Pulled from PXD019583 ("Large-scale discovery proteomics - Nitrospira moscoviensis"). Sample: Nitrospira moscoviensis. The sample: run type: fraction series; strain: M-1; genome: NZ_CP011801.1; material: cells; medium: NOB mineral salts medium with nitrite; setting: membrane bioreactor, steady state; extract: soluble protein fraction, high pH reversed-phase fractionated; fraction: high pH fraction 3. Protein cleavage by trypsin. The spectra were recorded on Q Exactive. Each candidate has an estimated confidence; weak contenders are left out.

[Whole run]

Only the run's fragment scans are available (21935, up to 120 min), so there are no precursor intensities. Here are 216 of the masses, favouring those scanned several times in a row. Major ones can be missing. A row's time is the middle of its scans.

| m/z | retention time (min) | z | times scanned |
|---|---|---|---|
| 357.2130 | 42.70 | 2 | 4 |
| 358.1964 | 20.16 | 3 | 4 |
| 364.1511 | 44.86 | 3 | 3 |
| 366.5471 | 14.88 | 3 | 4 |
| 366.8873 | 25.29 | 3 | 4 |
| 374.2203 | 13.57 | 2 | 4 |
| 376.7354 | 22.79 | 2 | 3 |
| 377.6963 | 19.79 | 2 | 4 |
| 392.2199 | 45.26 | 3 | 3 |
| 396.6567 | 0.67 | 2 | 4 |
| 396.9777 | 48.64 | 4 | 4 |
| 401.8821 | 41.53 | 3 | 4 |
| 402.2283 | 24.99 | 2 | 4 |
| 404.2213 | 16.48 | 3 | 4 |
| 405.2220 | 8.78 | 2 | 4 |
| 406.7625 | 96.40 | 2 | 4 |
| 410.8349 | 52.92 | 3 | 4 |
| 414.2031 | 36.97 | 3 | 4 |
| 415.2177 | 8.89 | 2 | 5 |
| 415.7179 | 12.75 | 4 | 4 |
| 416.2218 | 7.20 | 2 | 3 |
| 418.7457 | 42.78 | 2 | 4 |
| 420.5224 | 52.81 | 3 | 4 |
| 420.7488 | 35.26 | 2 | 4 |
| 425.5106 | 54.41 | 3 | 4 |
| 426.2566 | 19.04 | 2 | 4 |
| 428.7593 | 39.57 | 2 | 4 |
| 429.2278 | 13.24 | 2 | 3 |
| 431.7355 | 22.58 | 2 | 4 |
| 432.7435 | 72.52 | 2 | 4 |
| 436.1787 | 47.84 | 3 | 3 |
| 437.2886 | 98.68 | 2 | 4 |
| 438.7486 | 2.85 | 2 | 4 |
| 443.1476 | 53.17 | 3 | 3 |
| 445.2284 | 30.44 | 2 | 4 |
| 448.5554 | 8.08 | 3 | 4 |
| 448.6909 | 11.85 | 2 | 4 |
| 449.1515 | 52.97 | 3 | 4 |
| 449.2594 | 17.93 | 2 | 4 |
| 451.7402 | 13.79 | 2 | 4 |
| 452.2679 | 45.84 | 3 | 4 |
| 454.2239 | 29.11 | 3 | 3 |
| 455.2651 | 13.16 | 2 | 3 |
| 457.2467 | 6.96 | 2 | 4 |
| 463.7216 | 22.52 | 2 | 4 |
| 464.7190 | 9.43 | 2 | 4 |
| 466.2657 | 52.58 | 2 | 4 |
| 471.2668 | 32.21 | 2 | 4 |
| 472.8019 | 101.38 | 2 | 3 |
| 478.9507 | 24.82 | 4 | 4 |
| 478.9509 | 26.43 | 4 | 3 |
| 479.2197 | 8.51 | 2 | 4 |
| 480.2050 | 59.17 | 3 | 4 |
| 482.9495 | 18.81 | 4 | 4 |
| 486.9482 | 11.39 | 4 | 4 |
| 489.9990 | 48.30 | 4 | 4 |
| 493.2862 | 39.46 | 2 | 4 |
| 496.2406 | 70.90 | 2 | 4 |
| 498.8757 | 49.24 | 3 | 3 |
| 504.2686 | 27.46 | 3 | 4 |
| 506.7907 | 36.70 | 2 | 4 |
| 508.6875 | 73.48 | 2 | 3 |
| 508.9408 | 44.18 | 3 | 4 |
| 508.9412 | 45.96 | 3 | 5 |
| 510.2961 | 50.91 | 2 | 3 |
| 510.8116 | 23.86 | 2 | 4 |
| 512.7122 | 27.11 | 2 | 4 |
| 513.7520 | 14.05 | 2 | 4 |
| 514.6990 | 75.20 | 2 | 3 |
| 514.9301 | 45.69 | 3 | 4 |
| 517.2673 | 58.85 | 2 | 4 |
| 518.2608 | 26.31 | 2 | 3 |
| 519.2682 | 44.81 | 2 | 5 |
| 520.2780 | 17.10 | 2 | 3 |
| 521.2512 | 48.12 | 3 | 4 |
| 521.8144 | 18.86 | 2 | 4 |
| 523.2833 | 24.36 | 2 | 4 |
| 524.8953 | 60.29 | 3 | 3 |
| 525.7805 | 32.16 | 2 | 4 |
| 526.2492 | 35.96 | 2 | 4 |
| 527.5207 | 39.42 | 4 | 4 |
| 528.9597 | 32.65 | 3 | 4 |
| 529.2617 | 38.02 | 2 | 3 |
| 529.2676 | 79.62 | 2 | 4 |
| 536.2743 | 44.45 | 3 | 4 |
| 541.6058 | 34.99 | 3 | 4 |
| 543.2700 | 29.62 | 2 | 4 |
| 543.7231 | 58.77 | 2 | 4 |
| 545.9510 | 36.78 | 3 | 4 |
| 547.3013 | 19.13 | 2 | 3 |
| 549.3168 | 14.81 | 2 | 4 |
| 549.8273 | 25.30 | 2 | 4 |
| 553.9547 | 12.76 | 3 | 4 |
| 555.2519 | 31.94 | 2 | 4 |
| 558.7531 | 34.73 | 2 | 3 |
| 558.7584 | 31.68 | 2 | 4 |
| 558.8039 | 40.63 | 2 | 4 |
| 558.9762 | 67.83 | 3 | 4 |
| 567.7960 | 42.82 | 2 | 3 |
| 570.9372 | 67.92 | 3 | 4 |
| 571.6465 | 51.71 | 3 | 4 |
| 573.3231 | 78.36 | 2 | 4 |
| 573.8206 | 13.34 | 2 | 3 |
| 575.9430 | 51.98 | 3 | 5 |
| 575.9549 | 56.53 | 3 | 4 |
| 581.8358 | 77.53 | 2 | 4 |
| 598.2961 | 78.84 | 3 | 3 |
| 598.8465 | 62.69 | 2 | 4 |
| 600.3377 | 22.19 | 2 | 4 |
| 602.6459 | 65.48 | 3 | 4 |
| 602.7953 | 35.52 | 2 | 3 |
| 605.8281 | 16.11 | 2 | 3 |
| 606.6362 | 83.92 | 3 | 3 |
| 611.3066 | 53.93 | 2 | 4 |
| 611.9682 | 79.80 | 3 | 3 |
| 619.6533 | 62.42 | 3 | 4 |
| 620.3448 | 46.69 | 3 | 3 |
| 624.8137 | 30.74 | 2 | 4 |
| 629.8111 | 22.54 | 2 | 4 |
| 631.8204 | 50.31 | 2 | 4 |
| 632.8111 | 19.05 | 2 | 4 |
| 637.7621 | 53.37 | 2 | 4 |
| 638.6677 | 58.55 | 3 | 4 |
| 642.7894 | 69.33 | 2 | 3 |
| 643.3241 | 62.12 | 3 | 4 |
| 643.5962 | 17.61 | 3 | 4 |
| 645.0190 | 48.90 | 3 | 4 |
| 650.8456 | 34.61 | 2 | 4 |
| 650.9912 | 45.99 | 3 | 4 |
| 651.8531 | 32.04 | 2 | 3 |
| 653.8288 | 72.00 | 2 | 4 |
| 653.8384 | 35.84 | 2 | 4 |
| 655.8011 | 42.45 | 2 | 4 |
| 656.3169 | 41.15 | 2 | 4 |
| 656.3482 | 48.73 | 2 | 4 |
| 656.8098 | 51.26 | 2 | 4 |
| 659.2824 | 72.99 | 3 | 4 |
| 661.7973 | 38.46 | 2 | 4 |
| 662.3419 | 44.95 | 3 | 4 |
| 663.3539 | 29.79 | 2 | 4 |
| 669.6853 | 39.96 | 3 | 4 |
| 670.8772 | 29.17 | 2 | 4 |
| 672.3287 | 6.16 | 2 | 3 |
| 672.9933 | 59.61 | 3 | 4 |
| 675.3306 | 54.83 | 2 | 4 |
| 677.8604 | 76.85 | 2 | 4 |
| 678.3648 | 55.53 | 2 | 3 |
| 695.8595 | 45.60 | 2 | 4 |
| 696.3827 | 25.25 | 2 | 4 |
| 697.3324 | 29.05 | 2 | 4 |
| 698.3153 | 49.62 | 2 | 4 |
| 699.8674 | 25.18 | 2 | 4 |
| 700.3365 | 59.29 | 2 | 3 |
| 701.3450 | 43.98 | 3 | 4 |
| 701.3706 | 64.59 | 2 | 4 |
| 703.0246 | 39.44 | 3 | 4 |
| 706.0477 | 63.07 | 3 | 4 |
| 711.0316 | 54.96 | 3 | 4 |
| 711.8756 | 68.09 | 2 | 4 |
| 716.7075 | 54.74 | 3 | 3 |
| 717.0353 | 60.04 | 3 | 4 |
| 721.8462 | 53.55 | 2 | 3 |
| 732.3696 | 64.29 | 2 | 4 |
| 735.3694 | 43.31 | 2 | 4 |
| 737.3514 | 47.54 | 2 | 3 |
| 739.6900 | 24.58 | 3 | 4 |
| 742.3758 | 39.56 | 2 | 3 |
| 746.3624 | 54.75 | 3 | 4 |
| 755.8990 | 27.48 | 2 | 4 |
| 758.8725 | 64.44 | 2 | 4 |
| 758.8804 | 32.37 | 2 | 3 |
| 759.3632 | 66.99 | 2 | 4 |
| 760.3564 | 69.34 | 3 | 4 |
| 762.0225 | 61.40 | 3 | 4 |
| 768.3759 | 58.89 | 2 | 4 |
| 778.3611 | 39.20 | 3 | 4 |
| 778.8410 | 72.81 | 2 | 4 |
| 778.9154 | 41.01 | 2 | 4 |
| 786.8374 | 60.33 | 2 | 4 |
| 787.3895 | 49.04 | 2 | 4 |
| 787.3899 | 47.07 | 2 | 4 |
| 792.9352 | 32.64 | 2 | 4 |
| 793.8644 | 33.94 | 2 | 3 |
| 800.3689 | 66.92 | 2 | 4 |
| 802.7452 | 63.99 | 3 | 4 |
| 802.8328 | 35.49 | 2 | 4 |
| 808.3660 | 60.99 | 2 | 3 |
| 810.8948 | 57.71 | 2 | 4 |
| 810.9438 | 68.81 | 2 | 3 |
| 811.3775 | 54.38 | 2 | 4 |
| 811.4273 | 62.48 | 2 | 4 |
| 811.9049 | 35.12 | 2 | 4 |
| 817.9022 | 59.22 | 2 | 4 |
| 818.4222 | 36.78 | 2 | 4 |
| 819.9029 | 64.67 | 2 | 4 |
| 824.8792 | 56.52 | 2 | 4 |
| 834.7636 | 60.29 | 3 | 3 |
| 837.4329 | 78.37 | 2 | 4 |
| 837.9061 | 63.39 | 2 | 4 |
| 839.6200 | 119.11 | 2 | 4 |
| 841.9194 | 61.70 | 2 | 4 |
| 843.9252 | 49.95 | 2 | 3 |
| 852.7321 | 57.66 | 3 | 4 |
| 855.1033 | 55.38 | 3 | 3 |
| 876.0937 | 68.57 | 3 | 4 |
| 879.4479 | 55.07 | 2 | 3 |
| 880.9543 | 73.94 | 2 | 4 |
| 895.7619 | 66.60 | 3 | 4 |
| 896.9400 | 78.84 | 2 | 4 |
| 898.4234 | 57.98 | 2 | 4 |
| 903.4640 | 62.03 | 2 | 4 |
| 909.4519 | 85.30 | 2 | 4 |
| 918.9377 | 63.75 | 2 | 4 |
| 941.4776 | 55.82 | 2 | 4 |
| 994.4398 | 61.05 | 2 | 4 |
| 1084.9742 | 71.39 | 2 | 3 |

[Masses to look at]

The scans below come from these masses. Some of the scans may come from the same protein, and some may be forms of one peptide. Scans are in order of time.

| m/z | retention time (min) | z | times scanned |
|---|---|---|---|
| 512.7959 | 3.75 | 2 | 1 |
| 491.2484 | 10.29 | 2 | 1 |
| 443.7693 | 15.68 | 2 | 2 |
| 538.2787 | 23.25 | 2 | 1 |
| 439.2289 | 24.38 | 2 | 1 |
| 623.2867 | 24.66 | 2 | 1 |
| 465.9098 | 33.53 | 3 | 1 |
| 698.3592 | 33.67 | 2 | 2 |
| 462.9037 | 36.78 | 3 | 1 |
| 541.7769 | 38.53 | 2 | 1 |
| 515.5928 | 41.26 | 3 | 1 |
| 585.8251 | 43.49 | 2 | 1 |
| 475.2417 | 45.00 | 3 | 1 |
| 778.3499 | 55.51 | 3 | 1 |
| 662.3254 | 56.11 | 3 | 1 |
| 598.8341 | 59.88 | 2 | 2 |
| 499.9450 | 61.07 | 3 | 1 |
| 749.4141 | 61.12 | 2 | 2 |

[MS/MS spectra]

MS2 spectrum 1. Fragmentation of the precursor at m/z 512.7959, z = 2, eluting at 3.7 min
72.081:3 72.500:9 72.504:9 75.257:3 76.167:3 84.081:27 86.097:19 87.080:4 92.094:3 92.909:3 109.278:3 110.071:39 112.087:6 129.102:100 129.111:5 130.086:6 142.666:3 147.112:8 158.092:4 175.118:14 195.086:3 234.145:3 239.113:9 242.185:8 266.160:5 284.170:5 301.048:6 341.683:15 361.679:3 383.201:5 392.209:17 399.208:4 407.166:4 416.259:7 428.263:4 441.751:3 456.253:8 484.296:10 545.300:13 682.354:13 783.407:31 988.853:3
Potential peptides:
#1 LKTHEQLR - very strong, 99%
Interpreted peaks:
H immonium 110.07
y6 783.41
K-NH3 immonium 84.08
L/I immonium 86.10
y6++ 392.21
y5++ 341.68
y1 175.12
y4 545.30
y5 682.35
internal TH 239.11
y7++ 456.25
b2 242.19
y3 416.26
R-NH3 immonium 112.09
R immonium 129.11
y6-H2O++ 383.20
y1-NH3 158.09

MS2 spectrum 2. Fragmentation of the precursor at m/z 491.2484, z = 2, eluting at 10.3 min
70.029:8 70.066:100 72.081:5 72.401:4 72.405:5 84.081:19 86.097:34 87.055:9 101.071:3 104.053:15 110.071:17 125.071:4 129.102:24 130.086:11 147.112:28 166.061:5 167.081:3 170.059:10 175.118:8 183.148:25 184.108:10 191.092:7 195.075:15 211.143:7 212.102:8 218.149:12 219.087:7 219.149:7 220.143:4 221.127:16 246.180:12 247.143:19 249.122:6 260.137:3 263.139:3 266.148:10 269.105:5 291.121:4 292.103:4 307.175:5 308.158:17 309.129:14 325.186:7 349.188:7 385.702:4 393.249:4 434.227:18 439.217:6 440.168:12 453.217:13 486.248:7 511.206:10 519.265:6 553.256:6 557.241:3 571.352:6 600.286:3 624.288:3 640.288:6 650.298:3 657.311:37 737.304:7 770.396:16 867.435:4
Potential peptides:
#1 NPLGNHMAK - very strong, 99%
Interpreted peaks:
P immonium 70.07
y6 657.31
L/I immonium 86.10
y1 147.11
internal PL-CO 183.15
y1-H2O 129.10
K-NH3 immonium 84.08
y8++ 434.23
b3-NH3 308.16
H immonium 110.07
y7 770.40
M immonium 104.05
b2-NH3 195.08
internal GNH 309.13
y2 218.15
internal GNHM 440.17
y1-NH3 130.09
a2 184.11
a1 87.06
b2 212.10
y3 349.19
b3 325.19
y4 486.25
internal PL 211.14
internal PLGNH 519.27
y6-NH3 640.29
b3-H2O 307.18
internal HM 269.11
y7++ 385.70
y8 867.44
y5 600.29

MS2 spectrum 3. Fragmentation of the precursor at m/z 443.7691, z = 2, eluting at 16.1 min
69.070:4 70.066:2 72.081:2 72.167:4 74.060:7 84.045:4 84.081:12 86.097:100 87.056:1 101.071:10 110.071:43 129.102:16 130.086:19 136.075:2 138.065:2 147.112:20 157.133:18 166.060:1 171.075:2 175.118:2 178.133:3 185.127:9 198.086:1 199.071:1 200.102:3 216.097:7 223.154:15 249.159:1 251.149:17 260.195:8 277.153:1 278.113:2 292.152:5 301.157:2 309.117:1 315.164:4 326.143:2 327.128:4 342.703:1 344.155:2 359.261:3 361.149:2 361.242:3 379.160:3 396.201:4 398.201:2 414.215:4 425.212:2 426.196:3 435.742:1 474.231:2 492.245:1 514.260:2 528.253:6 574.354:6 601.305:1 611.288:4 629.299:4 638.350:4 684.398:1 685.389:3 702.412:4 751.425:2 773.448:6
Potential peptides:
#1 IAQSQVLK - very strong, 99%
Interpreted peaks:
L/I immonium 86.10
y1 147.11
y1-NH3 130.09
a2 157.13
y1-H2O 129.10
K-NH3 immonium 84.08
Q immonium 101.07
b2 185.13
y2 260.20
internal QS 216.10
y5 574.35
y7 773.45
y6 702.41
Q-NH3 immonium 84.05
internal SQV 315.16
y6-NH3 685.39
y3 359.26
internal AQ 200.10
internal QSQ 344.16
V immonium 72.08
internal QSQ-H2O 326.14
y6-H2O++ 342.70
internal QS-H2O 198.09
y6-H2O 684.40
Further peaks fit a co-eluting peptide: HLYNTLK (2+, m/z 444.75): b2 251.15, y3 361.24, b3 414.22, b4 528.25, b5 629.30, y5 638.35

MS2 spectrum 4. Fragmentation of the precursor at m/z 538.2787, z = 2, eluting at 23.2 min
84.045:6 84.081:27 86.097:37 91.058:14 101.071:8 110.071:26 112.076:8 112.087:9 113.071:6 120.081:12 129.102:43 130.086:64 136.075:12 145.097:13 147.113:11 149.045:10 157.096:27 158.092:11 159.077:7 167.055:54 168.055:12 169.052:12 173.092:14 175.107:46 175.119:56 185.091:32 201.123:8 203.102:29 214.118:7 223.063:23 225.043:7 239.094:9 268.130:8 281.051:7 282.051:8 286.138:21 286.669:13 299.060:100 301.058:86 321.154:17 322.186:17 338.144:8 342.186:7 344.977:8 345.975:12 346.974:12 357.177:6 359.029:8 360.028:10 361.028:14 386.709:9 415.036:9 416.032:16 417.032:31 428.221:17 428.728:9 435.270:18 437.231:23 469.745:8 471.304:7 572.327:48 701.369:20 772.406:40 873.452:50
Potential peptides:
#1 TTTAEHLFR - very strong, 99%
Interpreted peaks:
y1 175.12
y7 873.45
y4 572.33
a2 175.11
y6 772.41
L/I immonium 86.10
b2-H2O 185.09
b2 203.10
H immonium 110.07
y7++ 437.23
b3-H2O 286.14
y5 701.37
y3 435.27
y2 322.19
y7-H2O++ 428.22
internal TA 173.09
y4++ 286.67
internal TA-CO 145.10
F immonium 120.08
y1-NH3 158.09
y6++ 386.71
R-NH3 immonium 112.09
internal AEH 338.14
y5-H2O++ 342.19
E-H2O immonium 84.05
b4-H2O 357.18

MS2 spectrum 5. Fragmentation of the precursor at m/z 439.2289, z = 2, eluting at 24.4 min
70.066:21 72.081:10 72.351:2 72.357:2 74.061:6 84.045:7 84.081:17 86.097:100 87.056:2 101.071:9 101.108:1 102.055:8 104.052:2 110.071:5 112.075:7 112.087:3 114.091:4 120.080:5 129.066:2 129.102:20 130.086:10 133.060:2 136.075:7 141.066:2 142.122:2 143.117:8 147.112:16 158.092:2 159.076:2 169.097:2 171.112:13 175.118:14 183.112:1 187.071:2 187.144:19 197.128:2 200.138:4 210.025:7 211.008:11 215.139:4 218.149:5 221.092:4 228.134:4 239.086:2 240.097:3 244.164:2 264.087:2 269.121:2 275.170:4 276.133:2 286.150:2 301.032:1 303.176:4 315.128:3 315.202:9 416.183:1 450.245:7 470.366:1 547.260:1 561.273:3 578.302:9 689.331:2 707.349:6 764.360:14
Potential peptides:
#1 LGEQFQR - very strong, 99%
Interpreted peaks:
L/I immonium 86.10
y6 764.36
y1 175.12
b2 171.11
Q immonium 101.07
y4 578.30
E immonium 102.06
a2 143.12
E-H2O immonium 84.05
y3 450.25
y5 707.35
F immonium 120.08
y2 303.18
R-NH3 immonium 112.09
y4-NH3 561.27
internal GEQ 315.13
internal GE 187.07
internal GE-CO 159.08
y1-NH3 158.09
y2-NH3 286.15
y5-H2O 689.33
internal QF 276.13

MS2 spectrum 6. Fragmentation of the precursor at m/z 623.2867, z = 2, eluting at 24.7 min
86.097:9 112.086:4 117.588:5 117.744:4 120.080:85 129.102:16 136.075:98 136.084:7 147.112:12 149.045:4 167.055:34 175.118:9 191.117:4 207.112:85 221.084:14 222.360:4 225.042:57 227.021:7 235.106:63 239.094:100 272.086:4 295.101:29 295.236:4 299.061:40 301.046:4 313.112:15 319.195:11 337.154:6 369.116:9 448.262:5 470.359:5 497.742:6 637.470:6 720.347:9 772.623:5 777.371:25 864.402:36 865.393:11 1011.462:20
Potential peptides:
#1 YAFSGGSEQTAK - very strong, 99%
Interpreted peaks:
Y immonium 136.08
a2 207.11
F immonium 120.08
b2 235.11
y9 864.40
y8 777.37
y10 1011.46
y1-H2O 129.10
y1 147.11
y3 319.20
y7 720.35

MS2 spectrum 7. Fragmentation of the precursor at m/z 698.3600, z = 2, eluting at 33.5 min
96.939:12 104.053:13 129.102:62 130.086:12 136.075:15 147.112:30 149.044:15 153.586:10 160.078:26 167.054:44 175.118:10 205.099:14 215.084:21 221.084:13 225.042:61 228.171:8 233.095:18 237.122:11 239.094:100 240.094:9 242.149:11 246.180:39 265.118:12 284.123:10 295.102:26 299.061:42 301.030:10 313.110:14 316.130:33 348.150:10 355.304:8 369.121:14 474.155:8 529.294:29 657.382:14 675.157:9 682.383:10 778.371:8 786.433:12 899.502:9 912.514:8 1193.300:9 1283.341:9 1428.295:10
Potential peptides:
#1 MTTYLEKPADVK - very strong, 99%
Interpreted peaks:
y1-H2O 129.10
y2 246.18
b3-H2O 316.13
y1 147.11
y5 529.29
b2-H2O 215.08
b2 233.10
Y immonium 136.08
a2 205.10
M immonium 104.05
y7 786.43
y1-NH3 130.09
internal PAD 284.12
y2-H2O 228.17

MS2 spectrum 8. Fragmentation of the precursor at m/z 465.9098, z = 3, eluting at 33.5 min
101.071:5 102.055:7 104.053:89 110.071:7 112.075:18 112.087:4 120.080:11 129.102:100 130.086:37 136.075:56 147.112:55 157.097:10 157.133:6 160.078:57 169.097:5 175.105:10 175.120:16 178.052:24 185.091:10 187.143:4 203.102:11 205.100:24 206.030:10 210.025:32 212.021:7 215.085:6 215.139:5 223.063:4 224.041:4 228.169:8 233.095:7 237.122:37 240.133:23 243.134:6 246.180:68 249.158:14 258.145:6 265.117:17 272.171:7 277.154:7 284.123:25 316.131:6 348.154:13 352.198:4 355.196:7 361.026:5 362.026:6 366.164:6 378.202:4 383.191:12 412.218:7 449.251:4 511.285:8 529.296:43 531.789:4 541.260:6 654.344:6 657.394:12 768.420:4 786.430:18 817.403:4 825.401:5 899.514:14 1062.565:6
Same neutral mass as scan 7, in a different charge state and at about the same time. The peaks in common include scan 7's b2, y1, y2, y5 and y7.
Potential peptides:
#1 MTTYLEKPADVK - very strong, 99%
Interpreted peaks:
y1-H2O 129.10
M immonium 104.05
y2 246.18
Y immonium 136.08
y1 147.11
y5 529.30
y1-NH3 130.09
internal TY-CO 237.12
internal PAD 284.12
a2 205.10
internal EK-H2O 240.13
y7 786.43
internal TY 265.12
internal YL-CO 249.16
y8 899.51
internal TTY-H2O 348.15
y6 657.39
internal PADV 383.19
internal TT 203.10
internal TT-H2O 185.09
y5-H2O 511.29
y2-H2O 228.17
internal YL 277.15
internal EKP 355.20
b2 233.10
internal KPAD 412.22
E immonium 102.06
b3-H2O 316.13
internal LE 243.13
internal EK 258.15
internal TTY 366.16
b2-H2O 215.09
internal PA 169.10
internal LE-CO 215.14
y9++ 531.79
internal TYL 378.20
y7-H2O 768.42

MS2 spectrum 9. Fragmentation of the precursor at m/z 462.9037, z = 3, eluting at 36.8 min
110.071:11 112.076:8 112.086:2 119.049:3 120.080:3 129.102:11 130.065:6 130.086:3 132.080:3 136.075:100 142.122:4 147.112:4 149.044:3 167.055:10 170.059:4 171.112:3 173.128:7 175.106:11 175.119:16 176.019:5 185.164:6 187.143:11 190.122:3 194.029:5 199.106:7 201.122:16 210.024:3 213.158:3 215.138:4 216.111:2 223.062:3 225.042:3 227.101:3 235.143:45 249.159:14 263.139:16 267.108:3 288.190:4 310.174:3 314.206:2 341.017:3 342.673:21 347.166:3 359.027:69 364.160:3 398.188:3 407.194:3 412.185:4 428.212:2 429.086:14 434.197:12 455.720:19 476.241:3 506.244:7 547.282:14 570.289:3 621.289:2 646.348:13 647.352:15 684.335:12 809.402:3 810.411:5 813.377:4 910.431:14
Potential peptides:
#1 YVITPEHLSGDR - very strong, 99%
Interpreted peaks:
Y immonium 136.08
a2 235.14
y6++ 342.67
y8++ 455.72
y1 175.12
b2 263.14
internal LS 201.12
y8 910.43
y5 547.28
y6 684.34
y4 434.20
internal IT-CO 187.14
H immonium 110.07
internal TP 199.11
y9++ 506.24
internal LS-CO 173.13
internal VI-CO 185.16
internal IT 215.14
y7 813.38
internal PEH 364.16
internal PE 227.10
y7-H2O++ 398.19
internal VI 213.16
internal TP-CO 171.11
y3 347.17
y7++ 407.19
internal EH 267.11
internal VIT 314.21
R-NH3 immonium 112.09

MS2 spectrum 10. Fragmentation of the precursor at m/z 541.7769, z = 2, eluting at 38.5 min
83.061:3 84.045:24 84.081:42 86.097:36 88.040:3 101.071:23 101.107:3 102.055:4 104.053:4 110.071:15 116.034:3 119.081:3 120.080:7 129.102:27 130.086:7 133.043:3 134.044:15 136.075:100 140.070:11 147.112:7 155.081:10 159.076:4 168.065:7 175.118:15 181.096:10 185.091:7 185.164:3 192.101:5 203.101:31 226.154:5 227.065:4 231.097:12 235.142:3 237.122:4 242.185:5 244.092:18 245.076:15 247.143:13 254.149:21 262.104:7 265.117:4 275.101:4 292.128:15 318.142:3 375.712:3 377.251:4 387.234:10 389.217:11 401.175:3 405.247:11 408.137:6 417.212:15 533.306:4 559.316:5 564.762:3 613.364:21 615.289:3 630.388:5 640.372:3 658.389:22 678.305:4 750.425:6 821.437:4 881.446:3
Potential peptides:
#1 KLYPGVYQD - very strong, 99%
Interpreted peaks:
Y immonium 136.08
K-NH3 immonium 84.08
L/I immonium 86.10
Q-NH3 immonium 84.05
Q immonium 101.07
b6 658.39
internal PGV 254.15
y2-H2O 244.09
internal YPGV 417.21
y1 134.04
y2-NH3 245.08
b3 405.25
b3-H2O 387.23
y2 262.10
y3-NH3 408.14
b5 559.32
b2 242.19
a3 377.25
y6 678.31
b6-H2O 640.37
internal YPG 318.14
D immonium 88.04
a1 101.11
y1-H2O 116.03

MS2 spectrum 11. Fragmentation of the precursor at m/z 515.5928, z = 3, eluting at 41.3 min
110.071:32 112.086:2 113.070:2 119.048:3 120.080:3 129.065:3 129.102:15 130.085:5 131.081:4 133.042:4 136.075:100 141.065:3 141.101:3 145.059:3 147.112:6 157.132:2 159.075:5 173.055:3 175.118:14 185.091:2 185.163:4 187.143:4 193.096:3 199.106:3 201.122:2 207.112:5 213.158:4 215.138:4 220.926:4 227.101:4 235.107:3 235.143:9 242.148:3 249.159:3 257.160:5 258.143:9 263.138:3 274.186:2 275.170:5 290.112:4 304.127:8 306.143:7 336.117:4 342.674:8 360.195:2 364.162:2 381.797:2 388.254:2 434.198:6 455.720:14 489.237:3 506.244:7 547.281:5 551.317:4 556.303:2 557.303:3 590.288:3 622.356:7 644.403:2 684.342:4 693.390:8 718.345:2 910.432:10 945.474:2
Compared with scan 9, the neutral mass is about 158.07 Da heavier. The peaks in common include that scan's y1, y4, y5, y6, y6++, y8, y8++ and y9++.
Potential peptides:
#1 GTYVITPEHLSGDR - very strong, 99%
Interpreted peaks:
Y immonium 136.08
H immonium 110.07
y1 175.12
y8++ 455.72
y8 910.43
internal YV-CO 235.14
internal LSG 258.14
y6++ 342.67
b3-H2O 304.13
y9++ 506.24
y4 434.20
y5 547.28
b2 159.08
internal IT-CO 187.14
internal PE 227.10
a2 131.08
internal IT 215.14
y6 684.34
internal VI 213.16
internal VI-CO 185.16
internal GD 173.06
internal TP 199.11
internal SG 145.06
b2-H2O 141.07
internal YV 263.14
R-NH3 immonium 112.09
internal LS 201.12
internal PEH 364.16

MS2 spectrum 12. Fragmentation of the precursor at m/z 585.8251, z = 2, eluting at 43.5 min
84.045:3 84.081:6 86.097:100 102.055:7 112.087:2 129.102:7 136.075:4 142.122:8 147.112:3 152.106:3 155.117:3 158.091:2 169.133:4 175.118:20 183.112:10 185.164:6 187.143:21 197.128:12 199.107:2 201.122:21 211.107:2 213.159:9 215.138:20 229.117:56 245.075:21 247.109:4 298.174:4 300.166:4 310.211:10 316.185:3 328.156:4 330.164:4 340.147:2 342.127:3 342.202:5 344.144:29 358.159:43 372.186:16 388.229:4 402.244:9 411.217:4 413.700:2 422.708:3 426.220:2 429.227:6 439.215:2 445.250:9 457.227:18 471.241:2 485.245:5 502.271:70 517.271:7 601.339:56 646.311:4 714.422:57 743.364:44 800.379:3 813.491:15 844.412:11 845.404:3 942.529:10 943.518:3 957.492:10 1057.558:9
Potential peptides:
#1 IDEVLVGGGGVR - very strong, 99%
Interpreted peaks:
L/I immonium 86.10
y6 502.27
y8 714.42
b2 229.12
y7 601.34
b3 358.16
internal DEV 344.14
a2 201.12
internal DE 245.08
y1 175.12
b4 457.23
y9 813.49
y10 942.53
y5 445.25
internal VL 213.16
y11 1057.56
E immonium 102.06
internal VL-CO 185.16
y6-NH3 485.25
internal EVL 342.20
y4 388.23
a3 330.16
E-H2O immonium 84.05
R-NH3 immonium 112.09
b2-H2O 211.11
y1-NH3 158.09
b4-H2O 439.22
b3-H2O 340.15
Further peaks fit a co-eluting peptide: LTLTPEDVQR (2+, m/z 586.32): b2 215.14, y3 402.24, y4 517.27, y5 646.31, y6 743.36, y7 844.41, y8 957.49

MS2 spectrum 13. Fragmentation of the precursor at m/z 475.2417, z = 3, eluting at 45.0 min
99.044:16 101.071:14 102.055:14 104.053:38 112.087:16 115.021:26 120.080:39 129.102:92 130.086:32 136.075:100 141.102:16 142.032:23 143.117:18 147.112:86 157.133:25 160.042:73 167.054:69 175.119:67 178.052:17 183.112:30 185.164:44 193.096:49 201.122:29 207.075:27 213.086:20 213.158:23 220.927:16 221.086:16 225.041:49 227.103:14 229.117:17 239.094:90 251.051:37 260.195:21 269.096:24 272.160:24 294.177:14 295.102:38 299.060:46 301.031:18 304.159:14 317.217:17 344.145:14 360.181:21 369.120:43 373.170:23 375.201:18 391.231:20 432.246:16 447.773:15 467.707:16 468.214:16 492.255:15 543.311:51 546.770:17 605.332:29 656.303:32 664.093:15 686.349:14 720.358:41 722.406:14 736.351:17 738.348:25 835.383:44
Potential peptides:
#1 KYLEMTDPEGLK - weak, 60%
#2 other - weak, 40%
Interpreted peaks:
Y immonium 136.08
y1-H2O 129.10
y1 147.11
y5 543.31
M immonium 104.05
y1-NH3 130.09
y5++ 272.16
y2 260.20
y3 317.22
E immonium 102.06

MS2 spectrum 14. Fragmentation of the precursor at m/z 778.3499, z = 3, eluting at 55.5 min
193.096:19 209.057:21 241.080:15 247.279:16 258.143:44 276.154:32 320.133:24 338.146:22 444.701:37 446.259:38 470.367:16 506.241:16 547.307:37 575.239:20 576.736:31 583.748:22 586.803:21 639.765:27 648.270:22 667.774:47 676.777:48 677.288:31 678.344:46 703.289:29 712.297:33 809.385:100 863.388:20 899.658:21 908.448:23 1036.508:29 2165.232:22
Potential peptides:
#1 EAHERPEGMEEGAVMMTGLEK picked at isotope +2 - very strong, 99%
Interpreted peaks:
y7 809.39
b12++ 676.78
b12-H2O++ 667.77
y6 678.34
y2-H2O 258.14
y4 446.26
y5 547.31
b8-H2O++ 444.70
b13++ 712.30
y2 276.15
y10 1036.51
b13-H2O++ 703.29
b3-H2O 320.13
y8 908.45
b10++ 583.75
b3 338.15
b11++ 648.27
b10-NH3++ 575.24

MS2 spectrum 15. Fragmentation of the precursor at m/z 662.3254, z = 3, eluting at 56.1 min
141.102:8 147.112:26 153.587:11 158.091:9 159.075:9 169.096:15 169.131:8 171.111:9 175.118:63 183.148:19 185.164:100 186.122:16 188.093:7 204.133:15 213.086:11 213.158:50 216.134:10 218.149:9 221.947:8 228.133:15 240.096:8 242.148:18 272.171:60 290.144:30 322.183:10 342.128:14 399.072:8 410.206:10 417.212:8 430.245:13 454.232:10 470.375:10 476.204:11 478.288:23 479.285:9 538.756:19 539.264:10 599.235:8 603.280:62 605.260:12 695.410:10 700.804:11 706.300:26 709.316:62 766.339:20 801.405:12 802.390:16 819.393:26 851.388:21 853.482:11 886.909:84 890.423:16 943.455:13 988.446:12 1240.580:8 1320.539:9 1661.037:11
Potential peptides:
#1 VLAGLNPDEAGEPEDFRR - very strong, 99%
Interpreted peaks:
a2 185.16
y16++ 886.91
y1 175.12
y10++ 603.28
y12++ 709.32
b2 213.16
y3 478.29
y15++ 851.39
y13++ 766.34
y9++ 538.76
internal LAG 242.15
y6-NH3 802.39
internal LN 228.13
internal PDE 342.13
y17++ 943.46
y8-NH3 988.45
y6-H2O 801.41
y12-NH3++ 700.80
internal PD 213.09
y6++ 410.21
internal GL 171.11
y1-NH3 158.09

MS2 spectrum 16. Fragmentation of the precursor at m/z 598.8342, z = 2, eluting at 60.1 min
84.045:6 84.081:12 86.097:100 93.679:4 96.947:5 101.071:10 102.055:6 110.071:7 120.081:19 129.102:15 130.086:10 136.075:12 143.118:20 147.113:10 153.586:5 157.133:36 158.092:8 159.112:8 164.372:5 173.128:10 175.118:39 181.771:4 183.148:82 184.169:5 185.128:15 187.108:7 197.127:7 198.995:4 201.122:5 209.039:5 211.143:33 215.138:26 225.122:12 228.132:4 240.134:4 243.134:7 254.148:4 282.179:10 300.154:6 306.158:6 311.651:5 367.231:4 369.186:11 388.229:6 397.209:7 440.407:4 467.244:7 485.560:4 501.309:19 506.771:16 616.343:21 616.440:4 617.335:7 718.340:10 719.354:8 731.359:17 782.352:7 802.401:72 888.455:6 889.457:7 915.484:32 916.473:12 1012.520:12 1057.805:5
Potential peptides:
#1 ALPLADDLAAAR - very strong, 99%
Interpreted peaks:
L/I immonium 86.10
internal LP-CO 183.15
y8 802.40
y1 175.12
a2 157.13
internal LP 211.14
y9 915.48
y6 616.34
y5 501.31
y7 731.36
y10++ 506.77
b2 185.13
b3 282.18
y1-NH3 158.09
internal PLAD 397.21
y4 388.23
internal LAD 300.15

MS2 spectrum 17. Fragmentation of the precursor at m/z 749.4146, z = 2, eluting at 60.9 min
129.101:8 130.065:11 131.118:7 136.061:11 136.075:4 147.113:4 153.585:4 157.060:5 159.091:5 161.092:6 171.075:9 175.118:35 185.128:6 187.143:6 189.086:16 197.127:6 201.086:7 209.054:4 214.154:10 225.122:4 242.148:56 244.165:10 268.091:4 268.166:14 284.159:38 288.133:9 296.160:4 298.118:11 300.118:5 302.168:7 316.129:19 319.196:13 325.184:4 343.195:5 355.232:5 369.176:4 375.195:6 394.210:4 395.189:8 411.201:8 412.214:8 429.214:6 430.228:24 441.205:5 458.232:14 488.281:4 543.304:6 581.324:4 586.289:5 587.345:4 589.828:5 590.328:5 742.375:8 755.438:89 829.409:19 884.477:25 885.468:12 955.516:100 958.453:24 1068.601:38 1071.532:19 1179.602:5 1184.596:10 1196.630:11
Potential peptides:
#1 STLQIAEPAVIAER - very strong, 99%
Interpreted peaks:
y9 955.52
y7 755.44
internal LQ 242.15
y10 1068.60
b3-H2O 284.16
y1 175.12
y8 884.48
b4 430.23
b2 189.09
internal PAV 268.17
internal LQ-CO 214.15
b2-H2O 171.08
b4-H2O 412.21
internal AE 201.09
b3 302.17
internal IA 185.13
b5 543.30
y3 375.20
a2 161.09
y11-H2O++ iso1 590.33
y11-H2O++ 589.83
internal TLQ 343.20
internal LQI 355.23
internal AEPA 369.18
internal PAVIAE 581.32
y4 488.28
internal TLQ-H2O 325.18
y5 587.35
Further peaks fit a co-eluting peptide: EWIIESGVQPGER (2+, m/z 750.38): b2 316.13, b3 429.21, y4 458.23, y5 586.29, y7 742.38, y8 829.41, y9 958.45, y10 1071.53

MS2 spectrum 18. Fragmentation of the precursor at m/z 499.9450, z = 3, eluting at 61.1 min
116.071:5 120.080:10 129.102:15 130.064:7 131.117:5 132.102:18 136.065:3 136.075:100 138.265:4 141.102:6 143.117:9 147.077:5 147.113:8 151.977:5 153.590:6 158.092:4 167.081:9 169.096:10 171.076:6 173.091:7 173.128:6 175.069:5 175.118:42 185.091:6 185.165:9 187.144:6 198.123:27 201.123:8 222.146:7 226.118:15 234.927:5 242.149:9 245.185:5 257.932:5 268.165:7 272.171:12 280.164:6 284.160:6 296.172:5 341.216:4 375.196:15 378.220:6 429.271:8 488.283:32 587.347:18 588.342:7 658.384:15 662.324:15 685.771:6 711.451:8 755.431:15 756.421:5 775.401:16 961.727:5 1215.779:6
The same neutral mass as scan 17, at another charge and at about the same time. Recurring here: that scan's y1, y3, y4, y5 and y7.
Potential peptides:
#1 STLQIAEPAVIAER - strong, 90%
Interpreted peaks:
y1 175.12
y4 488.28
y5 587.35
y3 375.20
y7 755.43
y6 658.38
internal PAV 268.17
b2-H2O 171.08
b3-H2O 284.16
y7++ 378.22
y1-NH3 158.09

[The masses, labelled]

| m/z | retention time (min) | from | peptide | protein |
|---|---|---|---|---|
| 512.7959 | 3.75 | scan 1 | LKTHEQLR | Response regulator (A0A0K2G9E1) |
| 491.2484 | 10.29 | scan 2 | NPLGNHMAK | rplM |
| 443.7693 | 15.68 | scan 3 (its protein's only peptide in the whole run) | IAQSQVLK | UDP-N-acetylglucosamine 2-epimerase (A0A0K2GG94) (rests on one peptide) |
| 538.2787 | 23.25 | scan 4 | TTTAEHLFR | rplM |
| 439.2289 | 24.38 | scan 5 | LGEQFQR | mutS |
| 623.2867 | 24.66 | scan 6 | YAFSGGSEQTAK | Uncharacterized protein (A0A0K2G6M7) |
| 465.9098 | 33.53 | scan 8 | MTTYLEKPADVK | rplM |
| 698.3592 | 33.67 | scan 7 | MTTYLEKPADVK | rplM |
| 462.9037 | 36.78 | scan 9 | YVITPEHLSGDR | Uncharacterized protein (A0A0K2G6M7) |
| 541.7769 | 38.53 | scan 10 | KLYPGVYQD | Response regulator (A0A0K2G9E1) |
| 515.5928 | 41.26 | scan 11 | GTYVITPEHLSGDR | Uncharacterized protein (A0A0K2G6M7) |
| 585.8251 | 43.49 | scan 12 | IDEVLVGGGGVR | anmK |
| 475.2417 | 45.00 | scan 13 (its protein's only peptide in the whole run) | KYLEMTDPEGLK (uncertain) | nuoM, if the peptide is right (rests on one peptide) |
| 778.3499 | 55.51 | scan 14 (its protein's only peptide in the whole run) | EAHERPEGMEEGAVMMTGLEK picked at isotope +2 | UDP-N-acetylglucosamine 2-epimerase (A0A0K2GG94) (rests on one peptide) |
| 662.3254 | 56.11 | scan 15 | VLAGLNPDEAGEPEDFRR | histidine kinase (A0A0K2GFK1) |
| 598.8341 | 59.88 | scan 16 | ALPLADDLAAAR | mutS |
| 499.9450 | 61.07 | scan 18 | STLQIAEPAVIAER | anmK |
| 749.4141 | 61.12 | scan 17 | STLQIAEPAVIAER | anmK |

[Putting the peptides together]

- Scans 1 and 10: 2 peptides of Response regulator (NITMOv2_1124, A0A0K2G9E1). These scans cover residues 73-80 and 204-212 of its 212 residues.
- Scans 2, 4, 7 and 8: 3 peptides of Large ribosomal subunit protein uL13 (rplM, A0A0K2GC42). These scans cover residues 1-12, 86-94 and 112-120 of its 142 residues.
- Scans 3 and 14: 2 peptides of UDP-N-acetylglucosamine 2-epimerase (NITMOv2_3487, A0A0K2GG94). These scans cover residues 184-191 and 302-322 of its 376 residues.
- Scans 5 and 16: 2 peptides of Endonuclease MutS2 (mutS, A0A0K2GA17). These scans cover residues 43-54 and 598-604 of its 809 residues.
- Scans 6, 9 and 11: 3 peptides of Uncharacterized protein (NITMOv2_0186, A0A0K2G6M7). These scans cover residues 78-89 and 98-111 of its 139 residues.
- Scans 12, 17 and 18: 2 peptides of Anhydro-N-acetylmuramic acid kinase (anmK, A0A0K2G7A3). These scans cover residues 117-130 and 302-313 of its 398 residues.